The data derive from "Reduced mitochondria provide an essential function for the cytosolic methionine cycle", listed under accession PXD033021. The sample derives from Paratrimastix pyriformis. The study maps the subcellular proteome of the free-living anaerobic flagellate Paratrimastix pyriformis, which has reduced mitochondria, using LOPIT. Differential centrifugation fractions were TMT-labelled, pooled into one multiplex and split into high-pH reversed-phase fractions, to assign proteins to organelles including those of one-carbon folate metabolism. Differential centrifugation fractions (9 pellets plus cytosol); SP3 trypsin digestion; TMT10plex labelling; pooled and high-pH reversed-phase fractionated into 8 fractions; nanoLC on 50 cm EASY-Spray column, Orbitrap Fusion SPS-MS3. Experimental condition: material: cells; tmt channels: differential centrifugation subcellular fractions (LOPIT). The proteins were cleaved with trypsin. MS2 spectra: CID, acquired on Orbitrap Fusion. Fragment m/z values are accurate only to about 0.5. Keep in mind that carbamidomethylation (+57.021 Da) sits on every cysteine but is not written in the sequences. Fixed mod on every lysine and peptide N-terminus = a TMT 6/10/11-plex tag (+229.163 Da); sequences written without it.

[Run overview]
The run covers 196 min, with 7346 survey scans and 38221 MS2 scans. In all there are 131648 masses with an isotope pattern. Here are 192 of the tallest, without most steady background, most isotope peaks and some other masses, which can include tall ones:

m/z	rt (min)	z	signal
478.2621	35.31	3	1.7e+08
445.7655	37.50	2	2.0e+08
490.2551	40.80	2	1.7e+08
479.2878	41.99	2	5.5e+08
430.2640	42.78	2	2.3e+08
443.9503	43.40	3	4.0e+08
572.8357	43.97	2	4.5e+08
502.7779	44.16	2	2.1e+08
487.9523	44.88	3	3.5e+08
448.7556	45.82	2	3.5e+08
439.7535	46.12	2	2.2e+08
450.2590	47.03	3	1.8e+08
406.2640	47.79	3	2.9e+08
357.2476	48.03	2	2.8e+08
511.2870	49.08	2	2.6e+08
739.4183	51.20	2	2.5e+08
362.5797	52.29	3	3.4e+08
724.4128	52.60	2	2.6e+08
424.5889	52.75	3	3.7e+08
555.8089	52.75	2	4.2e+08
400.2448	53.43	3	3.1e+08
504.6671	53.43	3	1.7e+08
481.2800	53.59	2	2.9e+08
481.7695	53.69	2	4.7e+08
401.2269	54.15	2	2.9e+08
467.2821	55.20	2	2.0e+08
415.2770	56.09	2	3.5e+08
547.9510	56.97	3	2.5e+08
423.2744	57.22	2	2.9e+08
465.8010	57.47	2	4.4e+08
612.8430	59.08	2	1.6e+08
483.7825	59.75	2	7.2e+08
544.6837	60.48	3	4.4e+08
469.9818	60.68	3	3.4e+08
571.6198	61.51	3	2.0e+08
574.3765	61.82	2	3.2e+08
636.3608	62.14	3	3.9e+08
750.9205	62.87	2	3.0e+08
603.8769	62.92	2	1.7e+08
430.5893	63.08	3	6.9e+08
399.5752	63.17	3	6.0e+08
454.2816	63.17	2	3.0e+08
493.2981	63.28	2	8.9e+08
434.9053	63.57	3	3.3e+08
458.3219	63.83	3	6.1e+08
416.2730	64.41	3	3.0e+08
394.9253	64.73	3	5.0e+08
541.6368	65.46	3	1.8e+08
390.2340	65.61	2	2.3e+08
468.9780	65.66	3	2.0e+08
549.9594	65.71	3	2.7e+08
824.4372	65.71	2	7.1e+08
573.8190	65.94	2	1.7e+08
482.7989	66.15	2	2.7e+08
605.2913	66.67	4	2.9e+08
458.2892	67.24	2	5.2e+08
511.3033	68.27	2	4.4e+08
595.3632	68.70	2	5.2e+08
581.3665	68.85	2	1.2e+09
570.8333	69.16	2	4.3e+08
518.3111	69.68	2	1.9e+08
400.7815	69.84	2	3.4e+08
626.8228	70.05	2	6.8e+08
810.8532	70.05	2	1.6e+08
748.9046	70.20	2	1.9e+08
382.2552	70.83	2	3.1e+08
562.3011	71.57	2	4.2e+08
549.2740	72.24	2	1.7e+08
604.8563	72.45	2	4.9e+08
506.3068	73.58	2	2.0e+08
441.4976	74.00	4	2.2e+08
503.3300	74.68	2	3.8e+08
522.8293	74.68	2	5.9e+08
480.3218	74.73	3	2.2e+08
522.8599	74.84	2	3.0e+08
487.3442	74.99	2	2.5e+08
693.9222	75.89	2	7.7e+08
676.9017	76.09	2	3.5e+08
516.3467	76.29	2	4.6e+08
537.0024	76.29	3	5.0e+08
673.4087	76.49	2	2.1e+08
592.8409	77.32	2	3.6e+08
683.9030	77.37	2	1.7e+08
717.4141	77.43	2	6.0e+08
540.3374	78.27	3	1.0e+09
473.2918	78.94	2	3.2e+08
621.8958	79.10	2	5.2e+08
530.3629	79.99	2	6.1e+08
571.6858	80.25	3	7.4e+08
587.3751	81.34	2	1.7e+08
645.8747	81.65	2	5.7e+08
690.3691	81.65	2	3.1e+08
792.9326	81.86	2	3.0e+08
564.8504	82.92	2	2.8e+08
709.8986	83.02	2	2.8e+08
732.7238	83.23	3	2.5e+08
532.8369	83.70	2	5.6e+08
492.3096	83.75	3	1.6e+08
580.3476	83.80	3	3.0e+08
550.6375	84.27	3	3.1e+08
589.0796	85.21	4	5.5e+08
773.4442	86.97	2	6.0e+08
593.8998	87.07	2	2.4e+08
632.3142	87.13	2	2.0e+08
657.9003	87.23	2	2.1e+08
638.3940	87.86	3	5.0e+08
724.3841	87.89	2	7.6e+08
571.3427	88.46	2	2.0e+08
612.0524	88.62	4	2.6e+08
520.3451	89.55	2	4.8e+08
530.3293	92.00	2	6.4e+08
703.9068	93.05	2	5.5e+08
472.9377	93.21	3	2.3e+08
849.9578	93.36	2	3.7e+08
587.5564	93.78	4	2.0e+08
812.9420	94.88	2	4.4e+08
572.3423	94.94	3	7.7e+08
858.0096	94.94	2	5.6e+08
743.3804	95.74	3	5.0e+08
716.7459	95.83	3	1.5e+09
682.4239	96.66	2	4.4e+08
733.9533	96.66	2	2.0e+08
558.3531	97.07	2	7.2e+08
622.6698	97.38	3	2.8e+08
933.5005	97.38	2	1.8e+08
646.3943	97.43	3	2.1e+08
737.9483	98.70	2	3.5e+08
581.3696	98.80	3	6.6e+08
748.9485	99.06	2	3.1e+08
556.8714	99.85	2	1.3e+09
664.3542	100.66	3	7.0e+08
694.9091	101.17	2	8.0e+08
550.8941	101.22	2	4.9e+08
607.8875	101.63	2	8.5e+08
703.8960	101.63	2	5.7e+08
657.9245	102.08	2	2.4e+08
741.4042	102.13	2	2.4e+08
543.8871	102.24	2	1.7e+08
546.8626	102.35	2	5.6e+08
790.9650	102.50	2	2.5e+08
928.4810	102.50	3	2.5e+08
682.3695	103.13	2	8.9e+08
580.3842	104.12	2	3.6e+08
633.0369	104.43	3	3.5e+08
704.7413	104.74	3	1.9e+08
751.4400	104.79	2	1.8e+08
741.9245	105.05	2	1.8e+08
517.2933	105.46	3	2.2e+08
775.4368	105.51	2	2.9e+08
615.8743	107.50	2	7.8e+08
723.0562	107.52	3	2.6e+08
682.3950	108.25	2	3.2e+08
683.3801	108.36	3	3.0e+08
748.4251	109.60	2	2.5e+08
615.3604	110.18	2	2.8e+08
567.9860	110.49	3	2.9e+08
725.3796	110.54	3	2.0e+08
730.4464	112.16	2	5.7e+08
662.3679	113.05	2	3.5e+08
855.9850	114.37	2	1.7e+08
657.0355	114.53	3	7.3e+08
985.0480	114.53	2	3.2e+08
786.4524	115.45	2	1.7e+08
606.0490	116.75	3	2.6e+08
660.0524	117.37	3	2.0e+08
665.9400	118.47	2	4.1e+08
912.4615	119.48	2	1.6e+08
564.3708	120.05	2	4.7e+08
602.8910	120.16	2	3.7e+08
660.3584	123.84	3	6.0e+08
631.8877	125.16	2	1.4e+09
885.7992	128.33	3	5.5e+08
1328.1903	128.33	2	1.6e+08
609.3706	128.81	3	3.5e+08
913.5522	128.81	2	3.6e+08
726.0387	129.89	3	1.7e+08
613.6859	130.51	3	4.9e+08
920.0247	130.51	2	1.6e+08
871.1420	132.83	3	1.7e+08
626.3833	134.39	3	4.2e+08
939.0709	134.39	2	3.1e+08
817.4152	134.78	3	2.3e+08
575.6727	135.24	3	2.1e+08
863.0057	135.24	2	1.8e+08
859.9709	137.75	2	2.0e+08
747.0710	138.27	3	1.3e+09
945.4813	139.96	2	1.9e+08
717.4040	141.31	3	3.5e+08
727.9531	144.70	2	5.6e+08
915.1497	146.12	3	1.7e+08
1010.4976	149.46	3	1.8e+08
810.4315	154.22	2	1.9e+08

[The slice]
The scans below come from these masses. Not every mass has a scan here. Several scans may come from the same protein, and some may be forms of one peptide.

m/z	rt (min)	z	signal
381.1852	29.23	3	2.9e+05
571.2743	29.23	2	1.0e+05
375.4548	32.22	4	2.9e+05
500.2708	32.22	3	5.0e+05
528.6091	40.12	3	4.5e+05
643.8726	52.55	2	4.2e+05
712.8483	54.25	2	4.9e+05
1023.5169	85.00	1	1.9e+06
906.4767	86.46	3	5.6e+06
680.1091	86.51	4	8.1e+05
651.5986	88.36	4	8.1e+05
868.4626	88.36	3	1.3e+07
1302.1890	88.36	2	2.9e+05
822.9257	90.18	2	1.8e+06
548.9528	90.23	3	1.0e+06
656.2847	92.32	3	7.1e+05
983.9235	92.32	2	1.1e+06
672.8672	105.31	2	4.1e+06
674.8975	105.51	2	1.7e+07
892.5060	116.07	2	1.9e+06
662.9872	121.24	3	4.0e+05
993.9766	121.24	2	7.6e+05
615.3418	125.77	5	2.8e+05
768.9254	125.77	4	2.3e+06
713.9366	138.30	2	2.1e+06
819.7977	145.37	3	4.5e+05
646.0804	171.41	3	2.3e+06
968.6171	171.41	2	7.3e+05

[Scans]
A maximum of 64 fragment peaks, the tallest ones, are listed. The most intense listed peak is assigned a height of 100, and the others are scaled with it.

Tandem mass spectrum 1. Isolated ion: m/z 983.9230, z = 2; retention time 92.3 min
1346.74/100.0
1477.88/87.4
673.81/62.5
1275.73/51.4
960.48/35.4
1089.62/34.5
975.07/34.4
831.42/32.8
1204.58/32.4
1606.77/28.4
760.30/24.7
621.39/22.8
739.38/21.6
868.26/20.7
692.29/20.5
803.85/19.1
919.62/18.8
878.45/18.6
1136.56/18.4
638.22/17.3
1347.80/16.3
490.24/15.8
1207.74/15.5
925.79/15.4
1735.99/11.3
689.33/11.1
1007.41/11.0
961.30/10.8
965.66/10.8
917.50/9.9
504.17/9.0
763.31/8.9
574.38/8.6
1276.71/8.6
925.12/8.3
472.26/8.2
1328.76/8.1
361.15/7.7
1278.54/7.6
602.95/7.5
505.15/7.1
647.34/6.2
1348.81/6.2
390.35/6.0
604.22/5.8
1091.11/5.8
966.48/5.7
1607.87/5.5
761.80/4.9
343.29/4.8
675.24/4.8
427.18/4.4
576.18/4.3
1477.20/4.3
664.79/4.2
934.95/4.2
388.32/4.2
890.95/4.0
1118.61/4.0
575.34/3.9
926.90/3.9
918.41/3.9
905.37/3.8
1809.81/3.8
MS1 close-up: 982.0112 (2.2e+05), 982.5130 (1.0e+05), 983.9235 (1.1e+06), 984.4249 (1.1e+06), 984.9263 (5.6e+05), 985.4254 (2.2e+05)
Matched peaks: {"361.15": "y3+", "490.24": "y4+", "621.39": "y5+", "692.29": "y6+", "763.31": "y7+", "878.45": "y8+", "1007.41": "y9+", "1136.56": "y10+", "1207.74": "y11+", "1278.54": "y12+", "388.32": "b2+", "574.38": "b4+", "689.33": "b5+", "760.30": "b6+", "831.42": "b7+", "960.48": "b8+", "1089.62": "b9+", "1204.58": "b10+", "1275.73": "b11+", "1346.74": "b12+", "1477.88": "b13+", "1606.77": "b14+", "1735.99": "b15+", "343.29": "y3-H2O+", "472.26": "y4-H2O+", "604.22": "y5-NH3+", "675.24": "y6-NH3+", "1118.61": "y10-H2O+", "427.18": "b3-H2O+", "1328.76": "b12-H2O+", "975.07": "prec-H2O++", "575.34": "b4+ isotope", "961.30": "b8+ isotope", "1276.71": "b11+ isotope", "1347.80": "b12+ isotope", "1607.87": "b14+ isotope"}
Best match: SAGEDAAEEDAAMEENV
ID confidence: 99%
Could also be: none
From: Serine/threonine protein kinase (PAPYR_6468, A0ABQ8UIB9)

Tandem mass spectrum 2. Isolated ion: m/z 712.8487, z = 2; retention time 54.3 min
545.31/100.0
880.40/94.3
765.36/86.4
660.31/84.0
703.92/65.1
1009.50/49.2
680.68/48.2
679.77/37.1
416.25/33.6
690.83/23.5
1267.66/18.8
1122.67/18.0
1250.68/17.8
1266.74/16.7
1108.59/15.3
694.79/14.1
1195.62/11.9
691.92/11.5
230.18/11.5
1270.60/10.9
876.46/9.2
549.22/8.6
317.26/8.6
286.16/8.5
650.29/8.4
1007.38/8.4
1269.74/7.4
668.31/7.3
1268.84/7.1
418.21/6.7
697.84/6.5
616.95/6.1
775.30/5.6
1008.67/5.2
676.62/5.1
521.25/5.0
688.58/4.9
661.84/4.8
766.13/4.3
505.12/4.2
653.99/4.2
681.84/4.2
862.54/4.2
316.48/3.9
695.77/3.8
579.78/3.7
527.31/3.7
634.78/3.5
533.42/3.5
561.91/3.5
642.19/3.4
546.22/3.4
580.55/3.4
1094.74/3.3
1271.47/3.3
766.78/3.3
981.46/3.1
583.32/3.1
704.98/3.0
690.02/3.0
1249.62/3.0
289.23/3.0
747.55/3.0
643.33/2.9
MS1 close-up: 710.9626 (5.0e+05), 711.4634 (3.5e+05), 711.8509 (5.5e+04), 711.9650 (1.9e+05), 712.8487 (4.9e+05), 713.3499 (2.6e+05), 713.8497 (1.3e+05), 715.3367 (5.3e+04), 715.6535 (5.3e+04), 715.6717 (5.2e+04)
Matched peaks: {"416.25": "y3+", "545.31": "y4+", "660.31": "y5+", "775.30": "y6+", "876.46": "y7+", "1007.38": "y8+", "1108.59": "y9+", "317.26": "b1+", "418.21": "b2+", "549.22": "b3+", "650.29": "b4+", "765.36": "b5+", "880.40": "b6+", "1009.50": "b7+", "1122.67": "b8+", "1250.68": "b9+", "286.16": "y2-NH3+", "527.31": "y4-H2O+", "642.19": "y5-H2O+", "289.23": "a1+", "521.25": "a3+", "981.46": "a7+", "703.92": "prec-H2O++", "546.22": "y4+ isotope"}
Best match: STMTDDEIQR
ID confidence: 99%
Could also be: none
From: Serine/threonine protein kinase (PAPYR_6468, A0ABQ8UIB9)

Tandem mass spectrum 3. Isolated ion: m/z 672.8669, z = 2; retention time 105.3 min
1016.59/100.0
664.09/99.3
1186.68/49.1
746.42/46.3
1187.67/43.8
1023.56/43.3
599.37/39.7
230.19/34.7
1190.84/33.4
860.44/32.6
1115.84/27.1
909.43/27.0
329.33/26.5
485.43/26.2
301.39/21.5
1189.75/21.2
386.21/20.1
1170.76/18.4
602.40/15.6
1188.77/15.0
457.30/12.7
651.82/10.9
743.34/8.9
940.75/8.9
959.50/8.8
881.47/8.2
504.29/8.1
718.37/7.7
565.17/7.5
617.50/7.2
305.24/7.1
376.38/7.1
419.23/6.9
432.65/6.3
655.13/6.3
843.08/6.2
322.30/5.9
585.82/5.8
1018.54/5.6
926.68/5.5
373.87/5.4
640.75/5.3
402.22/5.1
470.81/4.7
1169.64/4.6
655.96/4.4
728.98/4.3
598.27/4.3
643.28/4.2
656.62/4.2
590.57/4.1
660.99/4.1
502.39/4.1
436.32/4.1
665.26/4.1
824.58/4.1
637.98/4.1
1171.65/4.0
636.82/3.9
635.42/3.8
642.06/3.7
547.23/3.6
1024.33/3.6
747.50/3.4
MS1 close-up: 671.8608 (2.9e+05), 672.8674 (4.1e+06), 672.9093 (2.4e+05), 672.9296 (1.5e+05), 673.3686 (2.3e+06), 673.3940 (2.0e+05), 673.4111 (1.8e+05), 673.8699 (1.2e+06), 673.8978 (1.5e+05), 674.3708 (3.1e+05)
Matched peaks: {"322.30": "y2+", "436.32": "y3+", "599.37": "y4+", "746.42": "y5+", "860.44": "y6+", "959.50": "y7+", "1016.59": "y8+", "329.33": "b1+", "386.21": "b2+", "485.43": "b3+", "909.43": "b6+", "1023.56": "b7+", "1170.76": "b8+", "305.24": "y2-NH3+", "419.23": "y3-NH3+", "301.39": "a1+", "457.30": "a3+", "881.47": "a6+", "664.09": "prec-H2O++", "747.50": "y5+ isotope", "1171.65": "b8+ isotope"}
Best match: VGVNFYNFR
ID confidence: 99%
Could also be: none
From: MFS transporter (PAPYR_7197, A0ABQ8UI42)

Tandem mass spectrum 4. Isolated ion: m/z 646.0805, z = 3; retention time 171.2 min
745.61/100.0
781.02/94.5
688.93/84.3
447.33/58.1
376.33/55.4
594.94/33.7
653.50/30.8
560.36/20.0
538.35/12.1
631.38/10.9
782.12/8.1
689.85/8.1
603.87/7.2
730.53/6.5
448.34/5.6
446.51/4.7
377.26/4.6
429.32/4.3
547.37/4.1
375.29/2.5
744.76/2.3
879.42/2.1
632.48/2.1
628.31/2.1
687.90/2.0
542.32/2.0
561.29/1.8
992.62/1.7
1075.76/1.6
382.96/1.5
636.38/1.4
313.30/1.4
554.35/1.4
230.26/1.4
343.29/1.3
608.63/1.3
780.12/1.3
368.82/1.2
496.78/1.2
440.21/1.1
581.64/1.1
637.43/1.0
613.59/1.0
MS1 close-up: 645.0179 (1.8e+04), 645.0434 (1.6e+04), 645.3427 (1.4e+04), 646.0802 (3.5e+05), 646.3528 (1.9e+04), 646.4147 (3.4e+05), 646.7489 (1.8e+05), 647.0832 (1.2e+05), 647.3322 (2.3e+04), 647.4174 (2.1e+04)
Matched peaks: {"376.33": "y1+", "447.33": "y2+", "560.36": "y3+", "631.38": "y4+", "730.53": "y5+", "343.29": "b1+", "554.35": "b3+", "879.42": "b6+", "992.62": "b7+", "547.37": "b8++", "603.87": "b9++", "653.50": "b10++", "688.93": "b11++", "745.61": "b12++", "781.02": "b13++", "429.32": "y2-H2O+", "538.35": "b8-H2O++", "594.94": "b9-H2O++", "377.26": "y1+ isotope", "448.34": "y2+ isotope", "561.29": "y3+ isotope", "632.48": "y4+ isotope"}
Best match: IPNPIDITLVALAK
ID confidence: 99%
Could also be: none
From: Serine/threonine protein kinase (PAPYR_6468, A0ABQ8UIB9)

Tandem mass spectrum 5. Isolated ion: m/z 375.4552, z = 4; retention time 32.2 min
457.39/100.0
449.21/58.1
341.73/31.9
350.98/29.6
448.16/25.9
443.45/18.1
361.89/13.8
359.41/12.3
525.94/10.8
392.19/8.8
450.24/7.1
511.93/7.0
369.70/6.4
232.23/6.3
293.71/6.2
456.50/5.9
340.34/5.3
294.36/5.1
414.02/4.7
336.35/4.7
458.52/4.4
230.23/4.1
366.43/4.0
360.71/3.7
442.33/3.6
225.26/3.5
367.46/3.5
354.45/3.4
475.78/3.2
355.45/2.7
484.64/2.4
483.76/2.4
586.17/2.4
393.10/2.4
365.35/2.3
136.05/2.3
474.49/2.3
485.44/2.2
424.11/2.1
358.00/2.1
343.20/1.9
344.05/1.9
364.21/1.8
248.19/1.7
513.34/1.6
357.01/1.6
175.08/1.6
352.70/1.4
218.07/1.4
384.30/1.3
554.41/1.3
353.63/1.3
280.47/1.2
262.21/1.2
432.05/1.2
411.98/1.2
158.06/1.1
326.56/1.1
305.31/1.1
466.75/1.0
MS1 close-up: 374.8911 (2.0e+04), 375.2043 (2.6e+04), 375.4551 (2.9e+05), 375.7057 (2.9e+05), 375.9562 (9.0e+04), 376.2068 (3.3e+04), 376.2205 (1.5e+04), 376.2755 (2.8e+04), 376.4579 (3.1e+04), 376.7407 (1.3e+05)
Matched peaks: {"232.23": "y2+", "392.19": "y3+", "449.21": "y4+", "225.26": "y4++", "586.17": "y5+", "293.71": "y5++", "525.94": "b4++", "350.98": "b4+++", "136.05": "immonium Y", "393.10": "y3+ isotope", "450.24": "y4+ isotope"}
Best match: KYYHGCGR
ID confidence: 99%
Could also be: none
From: Ubiquitin carboxyl-terminal hydrolase 47 C-terminal domain-containing protein (PAPYR_2407, A0ABQ8UQB4)

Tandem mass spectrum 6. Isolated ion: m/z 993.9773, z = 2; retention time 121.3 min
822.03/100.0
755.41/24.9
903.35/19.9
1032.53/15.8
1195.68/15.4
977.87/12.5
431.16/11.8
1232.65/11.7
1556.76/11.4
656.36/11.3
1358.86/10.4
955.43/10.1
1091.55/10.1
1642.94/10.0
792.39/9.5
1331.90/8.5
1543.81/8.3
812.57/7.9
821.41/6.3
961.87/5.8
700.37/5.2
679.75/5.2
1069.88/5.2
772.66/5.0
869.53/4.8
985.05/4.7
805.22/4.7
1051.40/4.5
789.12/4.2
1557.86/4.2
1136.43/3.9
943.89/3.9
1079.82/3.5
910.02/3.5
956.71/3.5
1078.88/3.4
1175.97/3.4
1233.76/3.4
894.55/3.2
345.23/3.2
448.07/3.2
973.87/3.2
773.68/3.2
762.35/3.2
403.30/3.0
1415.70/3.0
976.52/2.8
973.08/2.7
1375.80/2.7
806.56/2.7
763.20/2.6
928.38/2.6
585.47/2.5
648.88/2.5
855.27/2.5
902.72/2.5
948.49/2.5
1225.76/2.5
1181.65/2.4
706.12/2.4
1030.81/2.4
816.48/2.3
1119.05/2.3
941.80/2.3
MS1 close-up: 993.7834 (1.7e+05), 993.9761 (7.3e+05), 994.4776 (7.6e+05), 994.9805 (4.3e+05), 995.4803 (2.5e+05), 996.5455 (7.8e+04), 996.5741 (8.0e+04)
Matched peaks: {"345.23": "y2+", "792.39": "y6+", "955.43": "y7+", "1232.65": "y10+", "1331.90": "y11+", "1556.76": "y14+", "431.16": "b2+", "585.47": "b4+", "656.36": "b5+", "755.41": "b6+", "812.57": "b7+", "869.53": "b8+", "1032.53": "b9+", "1195.68": "b10+", "1358.86": "b11+", "1415.70": "b12+", "1543.81": "b13+", "1642.94": "b14+", "403.30": "a2+", "985.05": "prec-H2O++", "1233.76": "y10+ isotope", "1557.86": "y14+ isotope"}
Best match: SNPGAVGGYYYGQVYY
ID confidence: 99%
Could also be: none
From: Ubiquitin carboxyl-terminal hydrolase 47 C-terminal domain-containing protein (PAPYR_2407, A0ABQ8UQB4)

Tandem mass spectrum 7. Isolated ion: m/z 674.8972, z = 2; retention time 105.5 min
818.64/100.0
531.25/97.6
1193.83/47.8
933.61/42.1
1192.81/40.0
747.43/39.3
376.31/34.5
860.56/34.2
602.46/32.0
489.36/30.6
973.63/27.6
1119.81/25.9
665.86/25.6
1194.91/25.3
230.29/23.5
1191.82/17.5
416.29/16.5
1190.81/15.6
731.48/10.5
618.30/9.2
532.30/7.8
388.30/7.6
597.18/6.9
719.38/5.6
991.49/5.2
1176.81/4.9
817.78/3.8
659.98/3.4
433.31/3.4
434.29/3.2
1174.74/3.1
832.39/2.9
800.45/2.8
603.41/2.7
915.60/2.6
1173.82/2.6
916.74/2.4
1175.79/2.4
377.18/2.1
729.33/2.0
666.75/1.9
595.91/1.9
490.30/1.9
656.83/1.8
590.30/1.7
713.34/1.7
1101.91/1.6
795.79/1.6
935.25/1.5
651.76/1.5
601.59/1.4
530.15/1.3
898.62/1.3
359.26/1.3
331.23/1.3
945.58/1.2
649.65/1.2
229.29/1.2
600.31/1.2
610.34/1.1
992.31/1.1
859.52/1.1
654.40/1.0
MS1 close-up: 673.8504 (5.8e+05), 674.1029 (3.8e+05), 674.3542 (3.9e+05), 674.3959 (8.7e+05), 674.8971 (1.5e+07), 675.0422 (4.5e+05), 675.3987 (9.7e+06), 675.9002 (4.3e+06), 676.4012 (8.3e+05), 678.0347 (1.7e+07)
Matched peaks: {"376.31": "y1+", "489.36": "y2+", "602.46": "y3+", "731.48": "y4+", "818.64": "y5+", "933.61": "y6+", "416.29": "b1+", "531.25": "b2+", "618.30": "b3+", "747.43": "b4+", "860.56": "b5+", "973.63": "b6+", "800.45": "y5-H2O+", "915.60": "y6-H2O+", "388.30": "a1+", "719.38": "a4+", "832.39": "a5+", "665.86": "prec-H2O++", "377.18": "y1+ isotope", "490.30": "y2+ isotope", "532.30": "b2+ isotope", "603.41": "y3+ isotope"}
Best match: WDSEILK
ID confidence: 99%
Could also be: none
From: Ubiquitin carboxyl-terminal hydrolase 47 C-terminal domain-containing protein (PAPYR_2407, A0ABQ8UQB4)

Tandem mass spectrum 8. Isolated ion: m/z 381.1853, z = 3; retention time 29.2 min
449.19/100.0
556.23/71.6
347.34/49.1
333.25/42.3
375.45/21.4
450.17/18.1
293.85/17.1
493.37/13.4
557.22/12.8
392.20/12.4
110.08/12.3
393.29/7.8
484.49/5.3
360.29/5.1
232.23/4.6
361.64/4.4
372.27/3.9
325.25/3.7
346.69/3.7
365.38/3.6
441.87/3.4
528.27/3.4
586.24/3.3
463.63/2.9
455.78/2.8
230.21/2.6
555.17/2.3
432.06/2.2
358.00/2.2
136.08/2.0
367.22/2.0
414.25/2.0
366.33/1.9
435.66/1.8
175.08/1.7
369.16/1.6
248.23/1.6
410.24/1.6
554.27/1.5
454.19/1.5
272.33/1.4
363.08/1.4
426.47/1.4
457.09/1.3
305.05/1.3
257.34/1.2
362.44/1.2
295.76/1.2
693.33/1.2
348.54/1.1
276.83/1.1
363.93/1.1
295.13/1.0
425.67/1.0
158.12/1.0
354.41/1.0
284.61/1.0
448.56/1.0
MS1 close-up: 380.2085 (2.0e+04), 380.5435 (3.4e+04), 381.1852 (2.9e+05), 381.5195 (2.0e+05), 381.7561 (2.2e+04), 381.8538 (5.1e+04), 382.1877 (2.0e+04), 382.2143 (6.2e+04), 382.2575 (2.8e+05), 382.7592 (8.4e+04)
Relative to scan 5, the neutral mass is about 357.26 Da lighter. The peaks in common include that scan's y2+, y3+, y4+, y5+ and y5++. Moved by the same mass, divided by the ion's charge: scan 5's b4++ to 347.34 (b3++ here).
Matched peaks: {"232.23": "y2+", "392.20": "y3+", "449.19": "y4+", "586.24": "y5+", "293.85": "y5++", "393.29": "b1+", "556.23": "b2+", "347.34": "b3++", "455.78": "b5++", "528.27": "a2+", "110.08": "immonium H", "136.08": "immonium Y", "450.17": "y4+ isotope", "557.22": "b2+ isotope"}
Best match: YYHGCGR
ID confidence: 99%
Could also be: none
From: Ubiquitin carboxyl-terminal hydrolase 47 C-terminal domain-containing protein (PAPYR_2407, A0ABQ8UQB4)

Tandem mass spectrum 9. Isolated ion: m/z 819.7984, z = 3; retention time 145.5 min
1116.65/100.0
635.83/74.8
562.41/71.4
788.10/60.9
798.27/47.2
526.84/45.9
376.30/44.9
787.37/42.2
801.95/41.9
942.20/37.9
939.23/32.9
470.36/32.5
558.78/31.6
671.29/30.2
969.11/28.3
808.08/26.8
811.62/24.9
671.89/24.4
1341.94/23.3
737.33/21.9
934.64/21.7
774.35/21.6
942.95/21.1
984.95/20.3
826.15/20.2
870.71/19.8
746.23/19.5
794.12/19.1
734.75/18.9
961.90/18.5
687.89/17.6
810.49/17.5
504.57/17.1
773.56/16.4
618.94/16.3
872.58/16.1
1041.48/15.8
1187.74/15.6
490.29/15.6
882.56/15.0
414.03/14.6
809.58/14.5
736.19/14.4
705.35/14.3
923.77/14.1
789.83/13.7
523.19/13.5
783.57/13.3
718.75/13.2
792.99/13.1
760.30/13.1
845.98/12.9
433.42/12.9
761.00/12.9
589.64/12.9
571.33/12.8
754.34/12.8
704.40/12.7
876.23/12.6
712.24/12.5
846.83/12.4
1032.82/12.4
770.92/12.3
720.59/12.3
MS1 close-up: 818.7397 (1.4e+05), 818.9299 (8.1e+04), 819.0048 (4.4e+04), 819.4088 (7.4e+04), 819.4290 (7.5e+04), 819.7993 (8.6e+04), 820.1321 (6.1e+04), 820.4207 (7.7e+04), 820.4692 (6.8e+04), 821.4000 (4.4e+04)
Matched peaks: {"376.30": "y1+", "1116.65": "y8+", "558.78": "y8++", "1187.74": "y9+", "760.30": "y12++", "470.36": "b8++", "562.41": "b10++", "635.83": "b11++", "1341.94": "b12+", "671.29": "b12++", "872.58": "y6-H2O+", "809.58": "b7-NH3+"}
Best match: AGLGQVAILAFAPEAAEDQK
ID confidence: 80%
Could also be: none
From: Nucleolar MIF4G domain-containing protein 1 (PAPYR_12533, A0ABQ8U1R6), if the peptide is right

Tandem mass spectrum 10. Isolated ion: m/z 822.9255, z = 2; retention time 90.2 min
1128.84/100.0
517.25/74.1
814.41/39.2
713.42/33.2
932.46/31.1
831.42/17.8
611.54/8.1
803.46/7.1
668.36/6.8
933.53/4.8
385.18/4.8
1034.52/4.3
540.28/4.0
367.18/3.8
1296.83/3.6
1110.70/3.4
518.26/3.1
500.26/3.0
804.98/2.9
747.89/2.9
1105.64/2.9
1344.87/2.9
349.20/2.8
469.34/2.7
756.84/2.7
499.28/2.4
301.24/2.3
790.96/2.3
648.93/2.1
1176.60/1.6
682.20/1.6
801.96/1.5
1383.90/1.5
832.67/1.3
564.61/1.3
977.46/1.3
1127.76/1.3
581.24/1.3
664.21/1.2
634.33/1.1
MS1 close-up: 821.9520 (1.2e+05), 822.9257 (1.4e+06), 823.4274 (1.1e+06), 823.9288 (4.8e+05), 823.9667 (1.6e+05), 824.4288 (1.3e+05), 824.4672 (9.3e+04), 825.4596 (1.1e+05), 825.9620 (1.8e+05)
Matched peaks: {"349.20": "y3+", "517.25": "y5+", "713.42": "y7+", "814.41": "y8+", "1034.52": "y10+", "1105.64": "y11+", "1344.87": "y14+", "301.24": "b1+", "469.34": "b3+", "540.28": "b4+", "611.54": "b5+", "668.36": "b6+", "831.42": "b7+", "932.46": "b8+", "1128.84": "b10+", "1296.83": "b12+", "1383.90": "b13+", "499.28": "y5-H2O+", "500.26": "y5-NH3+", "1110.70": "b10-H2O+", "803.46": "a7+", "518.26": "y5+ isotope", "933.53": "b8+ isotope"}
Best match: APAAAGYTPVPASEN
ID confidence: 99%
Could also be: none
From: MFS transporter (PAPYR_7197, A0ABQ8UI42)

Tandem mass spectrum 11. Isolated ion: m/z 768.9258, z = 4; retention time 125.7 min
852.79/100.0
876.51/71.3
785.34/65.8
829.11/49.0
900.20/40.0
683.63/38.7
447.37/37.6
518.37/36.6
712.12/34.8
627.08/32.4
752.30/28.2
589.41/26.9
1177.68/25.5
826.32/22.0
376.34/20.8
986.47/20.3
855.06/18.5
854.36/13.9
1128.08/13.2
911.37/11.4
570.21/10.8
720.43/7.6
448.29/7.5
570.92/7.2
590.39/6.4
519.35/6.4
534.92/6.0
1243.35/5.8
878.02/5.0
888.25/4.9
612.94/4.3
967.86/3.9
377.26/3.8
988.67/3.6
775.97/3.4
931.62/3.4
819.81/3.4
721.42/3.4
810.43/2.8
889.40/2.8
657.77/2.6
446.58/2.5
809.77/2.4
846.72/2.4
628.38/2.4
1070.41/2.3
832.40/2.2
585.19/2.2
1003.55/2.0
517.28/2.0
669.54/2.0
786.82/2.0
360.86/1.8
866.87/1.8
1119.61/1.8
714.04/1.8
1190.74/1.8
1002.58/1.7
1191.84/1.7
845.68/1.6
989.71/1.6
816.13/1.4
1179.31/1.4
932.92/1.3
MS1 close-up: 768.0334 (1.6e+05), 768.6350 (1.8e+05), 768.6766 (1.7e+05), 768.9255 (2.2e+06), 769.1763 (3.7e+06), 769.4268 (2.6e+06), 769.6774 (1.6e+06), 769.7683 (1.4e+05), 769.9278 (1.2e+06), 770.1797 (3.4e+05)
Matched peaks: {"376.34": "y1+", "447.37": "y2+", "518.37": "y3+", "589.41": "y4+", "720.43": "y5+", "826.32": "y14++", "854.36": "y15++", "911.37": "y16++", "967.86": "y17++", "628.38": "b3+", "534.92": "b7++", "627.08": "b9++", "683.63": "b10++", "712.12": "b11++", "888.25": "b14++", "986.47": "b16++", "1128.08": "b19++", "752.30": "b19+++", "785.34": "b20+++", "829.11": "b21+++", "852.79": "b22+++", "876.51": "b23+++", "900.20": "b24+++", "570.21": "b8++ or y15+++", "377.26": "y1+ isotope", "448.29": "y2+ isotope", "519.35": "y3+ isotope", "590.39": "y4+ isotope", "721.42": "y5+ isotope"}
Best match: CTHPDLDALLGPVRPVPADVMAAAK
ID confidence: 99%
Could also be: none
From: Ubiquitin carboxyl-terminal hydrolase 47 C-terminal domain-containing protein (PAPYR_2407, A0ABQ8UQB4)

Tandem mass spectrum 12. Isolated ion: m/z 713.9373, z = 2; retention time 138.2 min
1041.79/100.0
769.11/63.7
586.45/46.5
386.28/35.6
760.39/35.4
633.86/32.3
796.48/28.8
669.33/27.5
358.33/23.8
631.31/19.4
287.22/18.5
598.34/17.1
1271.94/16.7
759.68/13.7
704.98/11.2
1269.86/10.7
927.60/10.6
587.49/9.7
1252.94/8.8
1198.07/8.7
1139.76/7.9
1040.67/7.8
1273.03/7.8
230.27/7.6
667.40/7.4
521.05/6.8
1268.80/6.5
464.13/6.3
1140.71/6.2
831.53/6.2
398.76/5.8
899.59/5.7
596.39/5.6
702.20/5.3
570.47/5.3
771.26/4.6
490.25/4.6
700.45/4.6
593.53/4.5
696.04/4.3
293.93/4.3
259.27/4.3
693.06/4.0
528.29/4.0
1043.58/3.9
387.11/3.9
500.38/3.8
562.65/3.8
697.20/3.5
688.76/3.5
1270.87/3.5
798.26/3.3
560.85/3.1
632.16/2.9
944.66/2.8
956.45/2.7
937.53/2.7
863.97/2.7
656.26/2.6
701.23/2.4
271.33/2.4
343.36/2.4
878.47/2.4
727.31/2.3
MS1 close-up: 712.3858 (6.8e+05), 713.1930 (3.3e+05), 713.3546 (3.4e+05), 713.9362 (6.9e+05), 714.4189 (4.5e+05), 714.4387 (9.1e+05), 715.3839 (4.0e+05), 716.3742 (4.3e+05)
Matched peaks: {"500.38": "y4+", "631.31": "y5+", "760.39": "y6+", "831.53": "y7+", "944.66": "y8+", "1041.79": "y9+", "287.22": "b1+", "386.28": "b2+", "596.39": "b4+", "667.40": "b5+", "796.48": "b6+", "927.60": "b7+", "1040.67": "b8+", "1139.76": "b9+", "1252.94": "b10+", "271.33": "y2-NH3+", "259.27": "a1+", "358.33": "a2+", "899.59": "a7+", "704.98": "prec-H2O++", "632.16": "y5+ isotope"}
Best match: GVPLAEMLVLR
ID confidence: 99%
Could also be: none
From: Ubiquitin carboxyl-terminal hydrolase 47 C-terminal domain-containing protein (PAPYR_2407, A0ABQ8UQB4)

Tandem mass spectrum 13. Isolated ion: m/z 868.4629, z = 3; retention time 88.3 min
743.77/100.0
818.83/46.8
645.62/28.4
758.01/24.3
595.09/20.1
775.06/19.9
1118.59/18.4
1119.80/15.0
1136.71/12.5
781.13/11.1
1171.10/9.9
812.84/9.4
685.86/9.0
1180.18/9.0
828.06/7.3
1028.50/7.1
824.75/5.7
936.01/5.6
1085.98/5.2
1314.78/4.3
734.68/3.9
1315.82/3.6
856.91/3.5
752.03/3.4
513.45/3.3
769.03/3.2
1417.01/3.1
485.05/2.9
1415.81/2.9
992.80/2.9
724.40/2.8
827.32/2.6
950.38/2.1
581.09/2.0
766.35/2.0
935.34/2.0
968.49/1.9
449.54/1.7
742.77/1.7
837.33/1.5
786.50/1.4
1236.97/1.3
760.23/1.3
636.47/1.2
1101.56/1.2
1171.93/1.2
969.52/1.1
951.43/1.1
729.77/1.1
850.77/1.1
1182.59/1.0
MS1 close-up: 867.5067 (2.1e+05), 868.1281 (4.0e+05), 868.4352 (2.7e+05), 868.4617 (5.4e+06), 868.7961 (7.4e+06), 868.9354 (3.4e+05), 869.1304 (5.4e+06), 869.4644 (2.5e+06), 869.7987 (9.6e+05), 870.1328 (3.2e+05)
Matched peaks: {"950.38": "y9+", "1118.59": "y11+", "1314.78": "y13+", "1415.81": "y14+", "485.05": "b6++", "513.45": "b7++", "595.09": "b8++", "645.62": "b9++", "743.77": "b11++", "936.01": "b15++", "992.80": "b16++", "1028.50": "b17++", "1085.98": "b18++", "781.13": "y15-H2O++", "818.83": "b13-H2O++", "951.43": "y9+ isotope", "1315.82": "y13+ isotope", "1417.01": "y14+ isotope"}
Best match: KAPAAAGYTPVPASENADTSIN
ID confidence: 99%
Could also be: none
From: MFS transporter (PAPYR_7197, A0ABQ8UI42)

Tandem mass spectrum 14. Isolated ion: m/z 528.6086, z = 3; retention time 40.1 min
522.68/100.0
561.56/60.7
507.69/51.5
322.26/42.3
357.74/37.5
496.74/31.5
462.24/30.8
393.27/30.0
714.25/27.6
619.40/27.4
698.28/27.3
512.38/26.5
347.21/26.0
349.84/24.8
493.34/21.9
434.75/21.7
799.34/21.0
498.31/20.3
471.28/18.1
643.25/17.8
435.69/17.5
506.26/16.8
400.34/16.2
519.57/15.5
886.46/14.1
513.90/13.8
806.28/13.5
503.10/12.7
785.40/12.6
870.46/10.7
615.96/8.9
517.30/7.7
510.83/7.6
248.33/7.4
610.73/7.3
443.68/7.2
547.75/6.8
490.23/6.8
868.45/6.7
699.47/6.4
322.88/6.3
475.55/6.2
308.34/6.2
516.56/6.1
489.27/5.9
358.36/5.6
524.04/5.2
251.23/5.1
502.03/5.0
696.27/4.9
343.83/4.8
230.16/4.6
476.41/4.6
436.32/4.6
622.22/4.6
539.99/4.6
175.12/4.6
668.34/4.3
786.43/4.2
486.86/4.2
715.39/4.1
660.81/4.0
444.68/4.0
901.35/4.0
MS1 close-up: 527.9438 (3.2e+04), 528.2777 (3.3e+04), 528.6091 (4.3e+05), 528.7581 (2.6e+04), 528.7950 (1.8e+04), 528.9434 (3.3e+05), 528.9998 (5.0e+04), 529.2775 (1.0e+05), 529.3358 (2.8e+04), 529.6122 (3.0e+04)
Matched peaks: {"175.12": "y1+", "347.21": "y3+", "462.24": "y4+", "698.28": "y6+", "349.84": "y6++", "799.34": "y7+", "400.34": "y7++", "870.46": "y8+", "471.28": "y9++", "539.99": "y10++", "506.26": "b2+", "643.25": "b3+", "322.26": "b3++", "714.25": "b4+", "357.74": "b4++", "785.40": "b5+", "393.27": "b5++", "886.46": "b6+", "443.68": "b6++", "512.38": "b7++", "561.56": "b8++", "619.40": "b9++", "868.45": "b6-H2O+", "434.75": "b6-H2O++", "522.68": "prec-H2O+++", "699.47": "y6+ isotope", "715.39": "b4+ isotope", "786.43": "b5+ isotope"}
Best match: FEHAATHVDTAR
ID confidence: 99%
Could also be: none
From: Serine/threonine-protein kinase TOR (PAPYR_2437, A0ABQ8USE4)

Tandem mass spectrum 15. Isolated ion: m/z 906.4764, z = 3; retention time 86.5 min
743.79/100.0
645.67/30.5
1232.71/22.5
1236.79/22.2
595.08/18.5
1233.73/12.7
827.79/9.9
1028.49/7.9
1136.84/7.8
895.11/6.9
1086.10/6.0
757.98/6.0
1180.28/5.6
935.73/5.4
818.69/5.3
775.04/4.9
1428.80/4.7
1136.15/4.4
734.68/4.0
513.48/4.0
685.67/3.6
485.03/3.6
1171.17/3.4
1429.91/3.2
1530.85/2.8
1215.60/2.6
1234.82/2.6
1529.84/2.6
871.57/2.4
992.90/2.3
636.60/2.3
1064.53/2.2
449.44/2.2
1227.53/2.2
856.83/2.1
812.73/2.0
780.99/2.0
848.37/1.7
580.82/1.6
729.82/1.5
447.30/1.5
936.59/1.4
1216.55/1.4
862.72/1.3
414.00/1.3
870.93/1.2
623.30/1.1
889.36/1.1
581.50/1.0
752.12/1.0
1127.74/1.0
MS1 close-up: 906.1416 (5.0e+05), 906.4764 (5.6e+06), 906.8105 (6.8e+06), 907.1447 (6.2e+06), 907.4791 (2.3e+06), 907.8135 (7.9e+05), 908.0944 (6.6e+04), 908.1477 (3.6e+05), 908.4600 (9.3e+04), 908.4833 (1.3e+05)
Relative to scan 13, the neutral mass is about 114.04 Da heavier. The peaks in common include scan 13's b6++, b7++, b8++, b9++, b11++, b15++, b16++ and b17++. Shifted by that mass: scan 13's y9+ to 1064.53 (y10+ here), y11+ to 1232.71 (y12+ here), y13+ to 1428.80 (y14+ here), y14+ to 1529.84 (y15+ here).
Matched peaks: {"1064.53": "y10+", "1232.71": "y12+", "1428.80": "y14+", "1529.84": "y15+", "449.44": "b5++", "485.03": "b6++", "513.48": "b7++", "595.08": "b8++", "645.67": "b9++", "743.79": "b11++", "827.79": "b13++", "935.73": "b15++", "992.90": "b16++", "1028.49": "b17++", "1136.15": "b19++", "1215.60": "y12-NH3+", "818.69": "b13-H2O++", "1227.53": "b21-H2O++", "1216.55": "y12-NH3+ isotope", "1233.73": "y12+ isotope", "1429.91": "y14+ isotope", "1530.85": "y15+ isotope"}
Best match: KAPAAAGYTPVPASENADTSINN
ID confidence: 99%
Could also be: none
From: MFS transporter (PAPYR_7197, A0ABQ8UI42)

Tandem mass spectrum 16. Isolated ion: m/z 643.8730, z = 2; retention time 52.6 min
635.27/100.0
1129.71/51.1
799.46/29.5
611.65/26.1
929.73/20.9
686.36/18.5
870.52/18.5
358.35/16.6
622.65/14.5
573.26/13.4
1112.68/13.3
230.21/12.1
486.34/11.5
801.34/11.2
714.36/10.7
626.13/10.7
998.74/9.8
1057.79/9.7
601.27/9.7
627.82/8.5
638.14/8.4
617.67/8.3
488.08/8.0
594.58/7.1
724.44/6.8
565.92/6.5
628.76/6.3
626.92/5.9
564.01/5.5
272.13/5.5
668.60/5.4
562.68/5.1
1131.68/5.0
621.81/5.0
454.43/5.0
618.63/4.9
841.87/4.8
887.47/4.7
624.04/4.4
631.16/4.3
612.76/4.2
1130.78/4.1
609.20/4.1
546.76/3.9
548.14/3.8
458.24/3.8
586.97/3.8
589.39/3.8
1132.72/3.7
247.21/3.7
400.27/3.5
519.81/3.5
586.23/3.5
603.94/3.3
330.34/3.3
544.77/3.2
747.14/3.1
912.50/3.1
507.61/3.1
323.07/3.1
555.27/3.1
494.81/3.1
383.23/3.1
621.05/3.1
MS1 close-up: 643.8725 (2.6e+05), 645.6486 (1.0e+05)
Matched peaks: {"488.08": "y4+", "601.27": "y5+", "714.36": "y6+", "801.34": "y7+", "929.73": "y8+", "358.35": "b1+", "486.34": "b2+", "573.26": "b3+", "686.36": "b4+", "799.46": "b5+", "870.52": "b6+", "998.74": "b7+", "1112.68": "b8+", "272.13": "y2-NH3+", "912.50": "y8-NH3+", "555.27": "b3-H2O+", "330.34": "a1+", "458.24": "a2+", "635.27": "prec-H2O++"}
Best match: QQSLLAQNR
ID confidence: 99%
Could also be: none
From: non-specific serine/threonine protein kinase (PAPYR_1047, A0ABQ8UTG0)

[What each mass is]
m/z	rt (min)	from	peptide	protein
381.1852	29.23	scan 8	YYHGCGR	Ubiquitin carboxyl-terminal hydrolase 47 C-terminal domain-containing protein (A0ABQ8UQB4)
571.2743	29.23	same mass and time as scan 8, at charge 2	YYHGCGR	Ubiquitin carboxyl-terminal hydrolase 47 C-terminal domain-containing protein (A0ABQ8UQB4)
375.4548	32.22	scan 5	KYYHGCGR	Ubiquitin carboxyl-terminal hydrolase 47 C-terminal domain-containing protein (A0ABQ8UQB4)
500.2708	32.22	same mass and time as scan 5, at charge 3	KYYHGCGR	Ubiquitin carboxyl-terminal hydrolase 47 C-terminal domain-containing protein (A0ABQ8UQB4)
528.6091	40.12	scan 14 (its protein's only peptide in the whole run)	FEHAATHVDTAR	Serine/threonine-protein kinase TOR (A0ABQ8USE4) (rests on one peptide)
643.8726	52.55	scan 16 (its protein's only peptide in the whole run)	QQSLLAQNR	non-specific serine/threonine protein kinase (A0ABQ8UTG0) (rests on one peptide)
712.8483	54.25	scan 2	STMTDDEIQR	Serine/threonine protein kinase (A0ABQ8UIB9)
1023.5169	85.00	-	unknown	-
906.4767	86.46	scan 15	KAPAAAGYTPVPASENADTSINN	MFS transporter (A0ABQ8UI42)
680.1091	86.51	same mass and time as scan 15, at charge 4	KAPAAAGYTPVPASENADTSINN	MFS transporter (A0ABQ8UI42)
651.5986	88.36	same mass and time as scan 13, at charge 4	KAPAAAGYTPVPASENADTSIN	MFS transporter (A0ABQ8UI42)
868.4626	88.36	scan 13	KAPAAAGYTPVPASENADTSIN	MFS transporter (A0ABQ8UI42)
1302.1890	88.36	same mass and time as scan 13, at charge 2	KAPAAAGYTPVPASENADTSIN	MFS transporter (A0ABQ8UI42)
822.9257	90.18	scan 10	APAAAGYTPVPASEN	MFS transporter (A0ABQ8UI42)
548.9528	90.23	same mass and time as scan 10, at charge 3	APAAAGYTPVPASEN	MFS transporter (A0ABQ8UI42)
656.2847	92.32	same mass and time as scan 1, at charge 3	SAGEDAAEEDAAMEENV	Serine/threonine protein kinase (A0ABQ8UIB9)
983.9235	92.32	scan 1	SAGEDAAEEDAAMEENV	Serine/threonine protein kinase (A0ABQ8UIB9)
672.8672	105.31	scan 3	VGVNFYNFR	MFS transporter (A0ABQ8UI42)
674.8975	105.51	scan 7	WDSEILK	Ubiquitin carboxyl-terminal hydrolase 47 C-terminal domain-containing protein (A0ABQ8UQB4)
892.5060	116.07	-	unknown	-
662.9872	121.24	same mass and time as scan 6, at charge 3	SNPGAVGGYYYGQVYY	Ubiquitin carboxyl-terminal hydrolase 47 C-terminal domain-containing protein (A0ABQ8UQB4)
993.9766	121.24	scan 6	SNPGAVGGYYYGQVYY	Ubiquitin carboxyl-terminal hydrolase 47 C-terminal domain-containing protein (A0ABQ8UQB4)
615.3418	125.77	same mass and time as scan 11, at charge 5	CTHPDLDALLGPVRPVPADVMAAAK	Ubiquitin carboxyl-terminal hydrolase 47 C-terminal domain-containing protein (A0ABQ8UQB4)
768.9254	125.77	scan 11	CTHPDLDALLGPVRPVPADVMAAAK	Ubiquitin carboxyl-terminal hydrolase 47 C-terminal domain-containing protein (A0ABQ8UQB4)
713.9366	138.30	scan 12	GVPLAEMLVLR	Ubiquitin carboxyl-terminal hydrolase 47 C-terminal domain-containing protein (A0ABQ8UQB4)
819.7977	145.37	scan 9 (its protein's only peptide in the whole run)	AGLGQVAILAFAPEAAEDQK (uncertain)	Nucleolar MIF4G domain-containing protein 1 (A0ABQ8U1R6), if the peptide is right (rests on one peptide)
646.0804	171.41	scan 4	IPNPIDITLVALAK	Serine/threonine protein kinase (A0ABQ8UIB9)
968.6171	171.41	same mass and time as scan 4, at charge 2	IPNPIDITLVALAK	Serine/threonine protein kinase (A0ABQ8UIB9)

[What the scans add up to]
- Scans 1, 2 and 4: 3 peptides of Serine/threonine protein kinase (PAPYR_6468, A0ABQ8UIB9). These scans cover residues 206-215, 321-334 and 496-512 of its 512 residues.
- Scans 3, 10, 13 and 15: 4 peptides of MFS transporter (PAPYR_7197, A0ABQ8UI42). These scans cover residues 186-194 and 515-537 of its 547 residues.
- Scans 5, 6, 7, 8, 11 and 12: 6 peptides of Ubiquitin carboxyl-terminal hydrolase 47 C-terminal domain-containing protein (PAPYR_2407, A0ABQ8UQB4). These scans cover residues 30-40, 285-309, 318-325 and 425-447 of its 529 residues.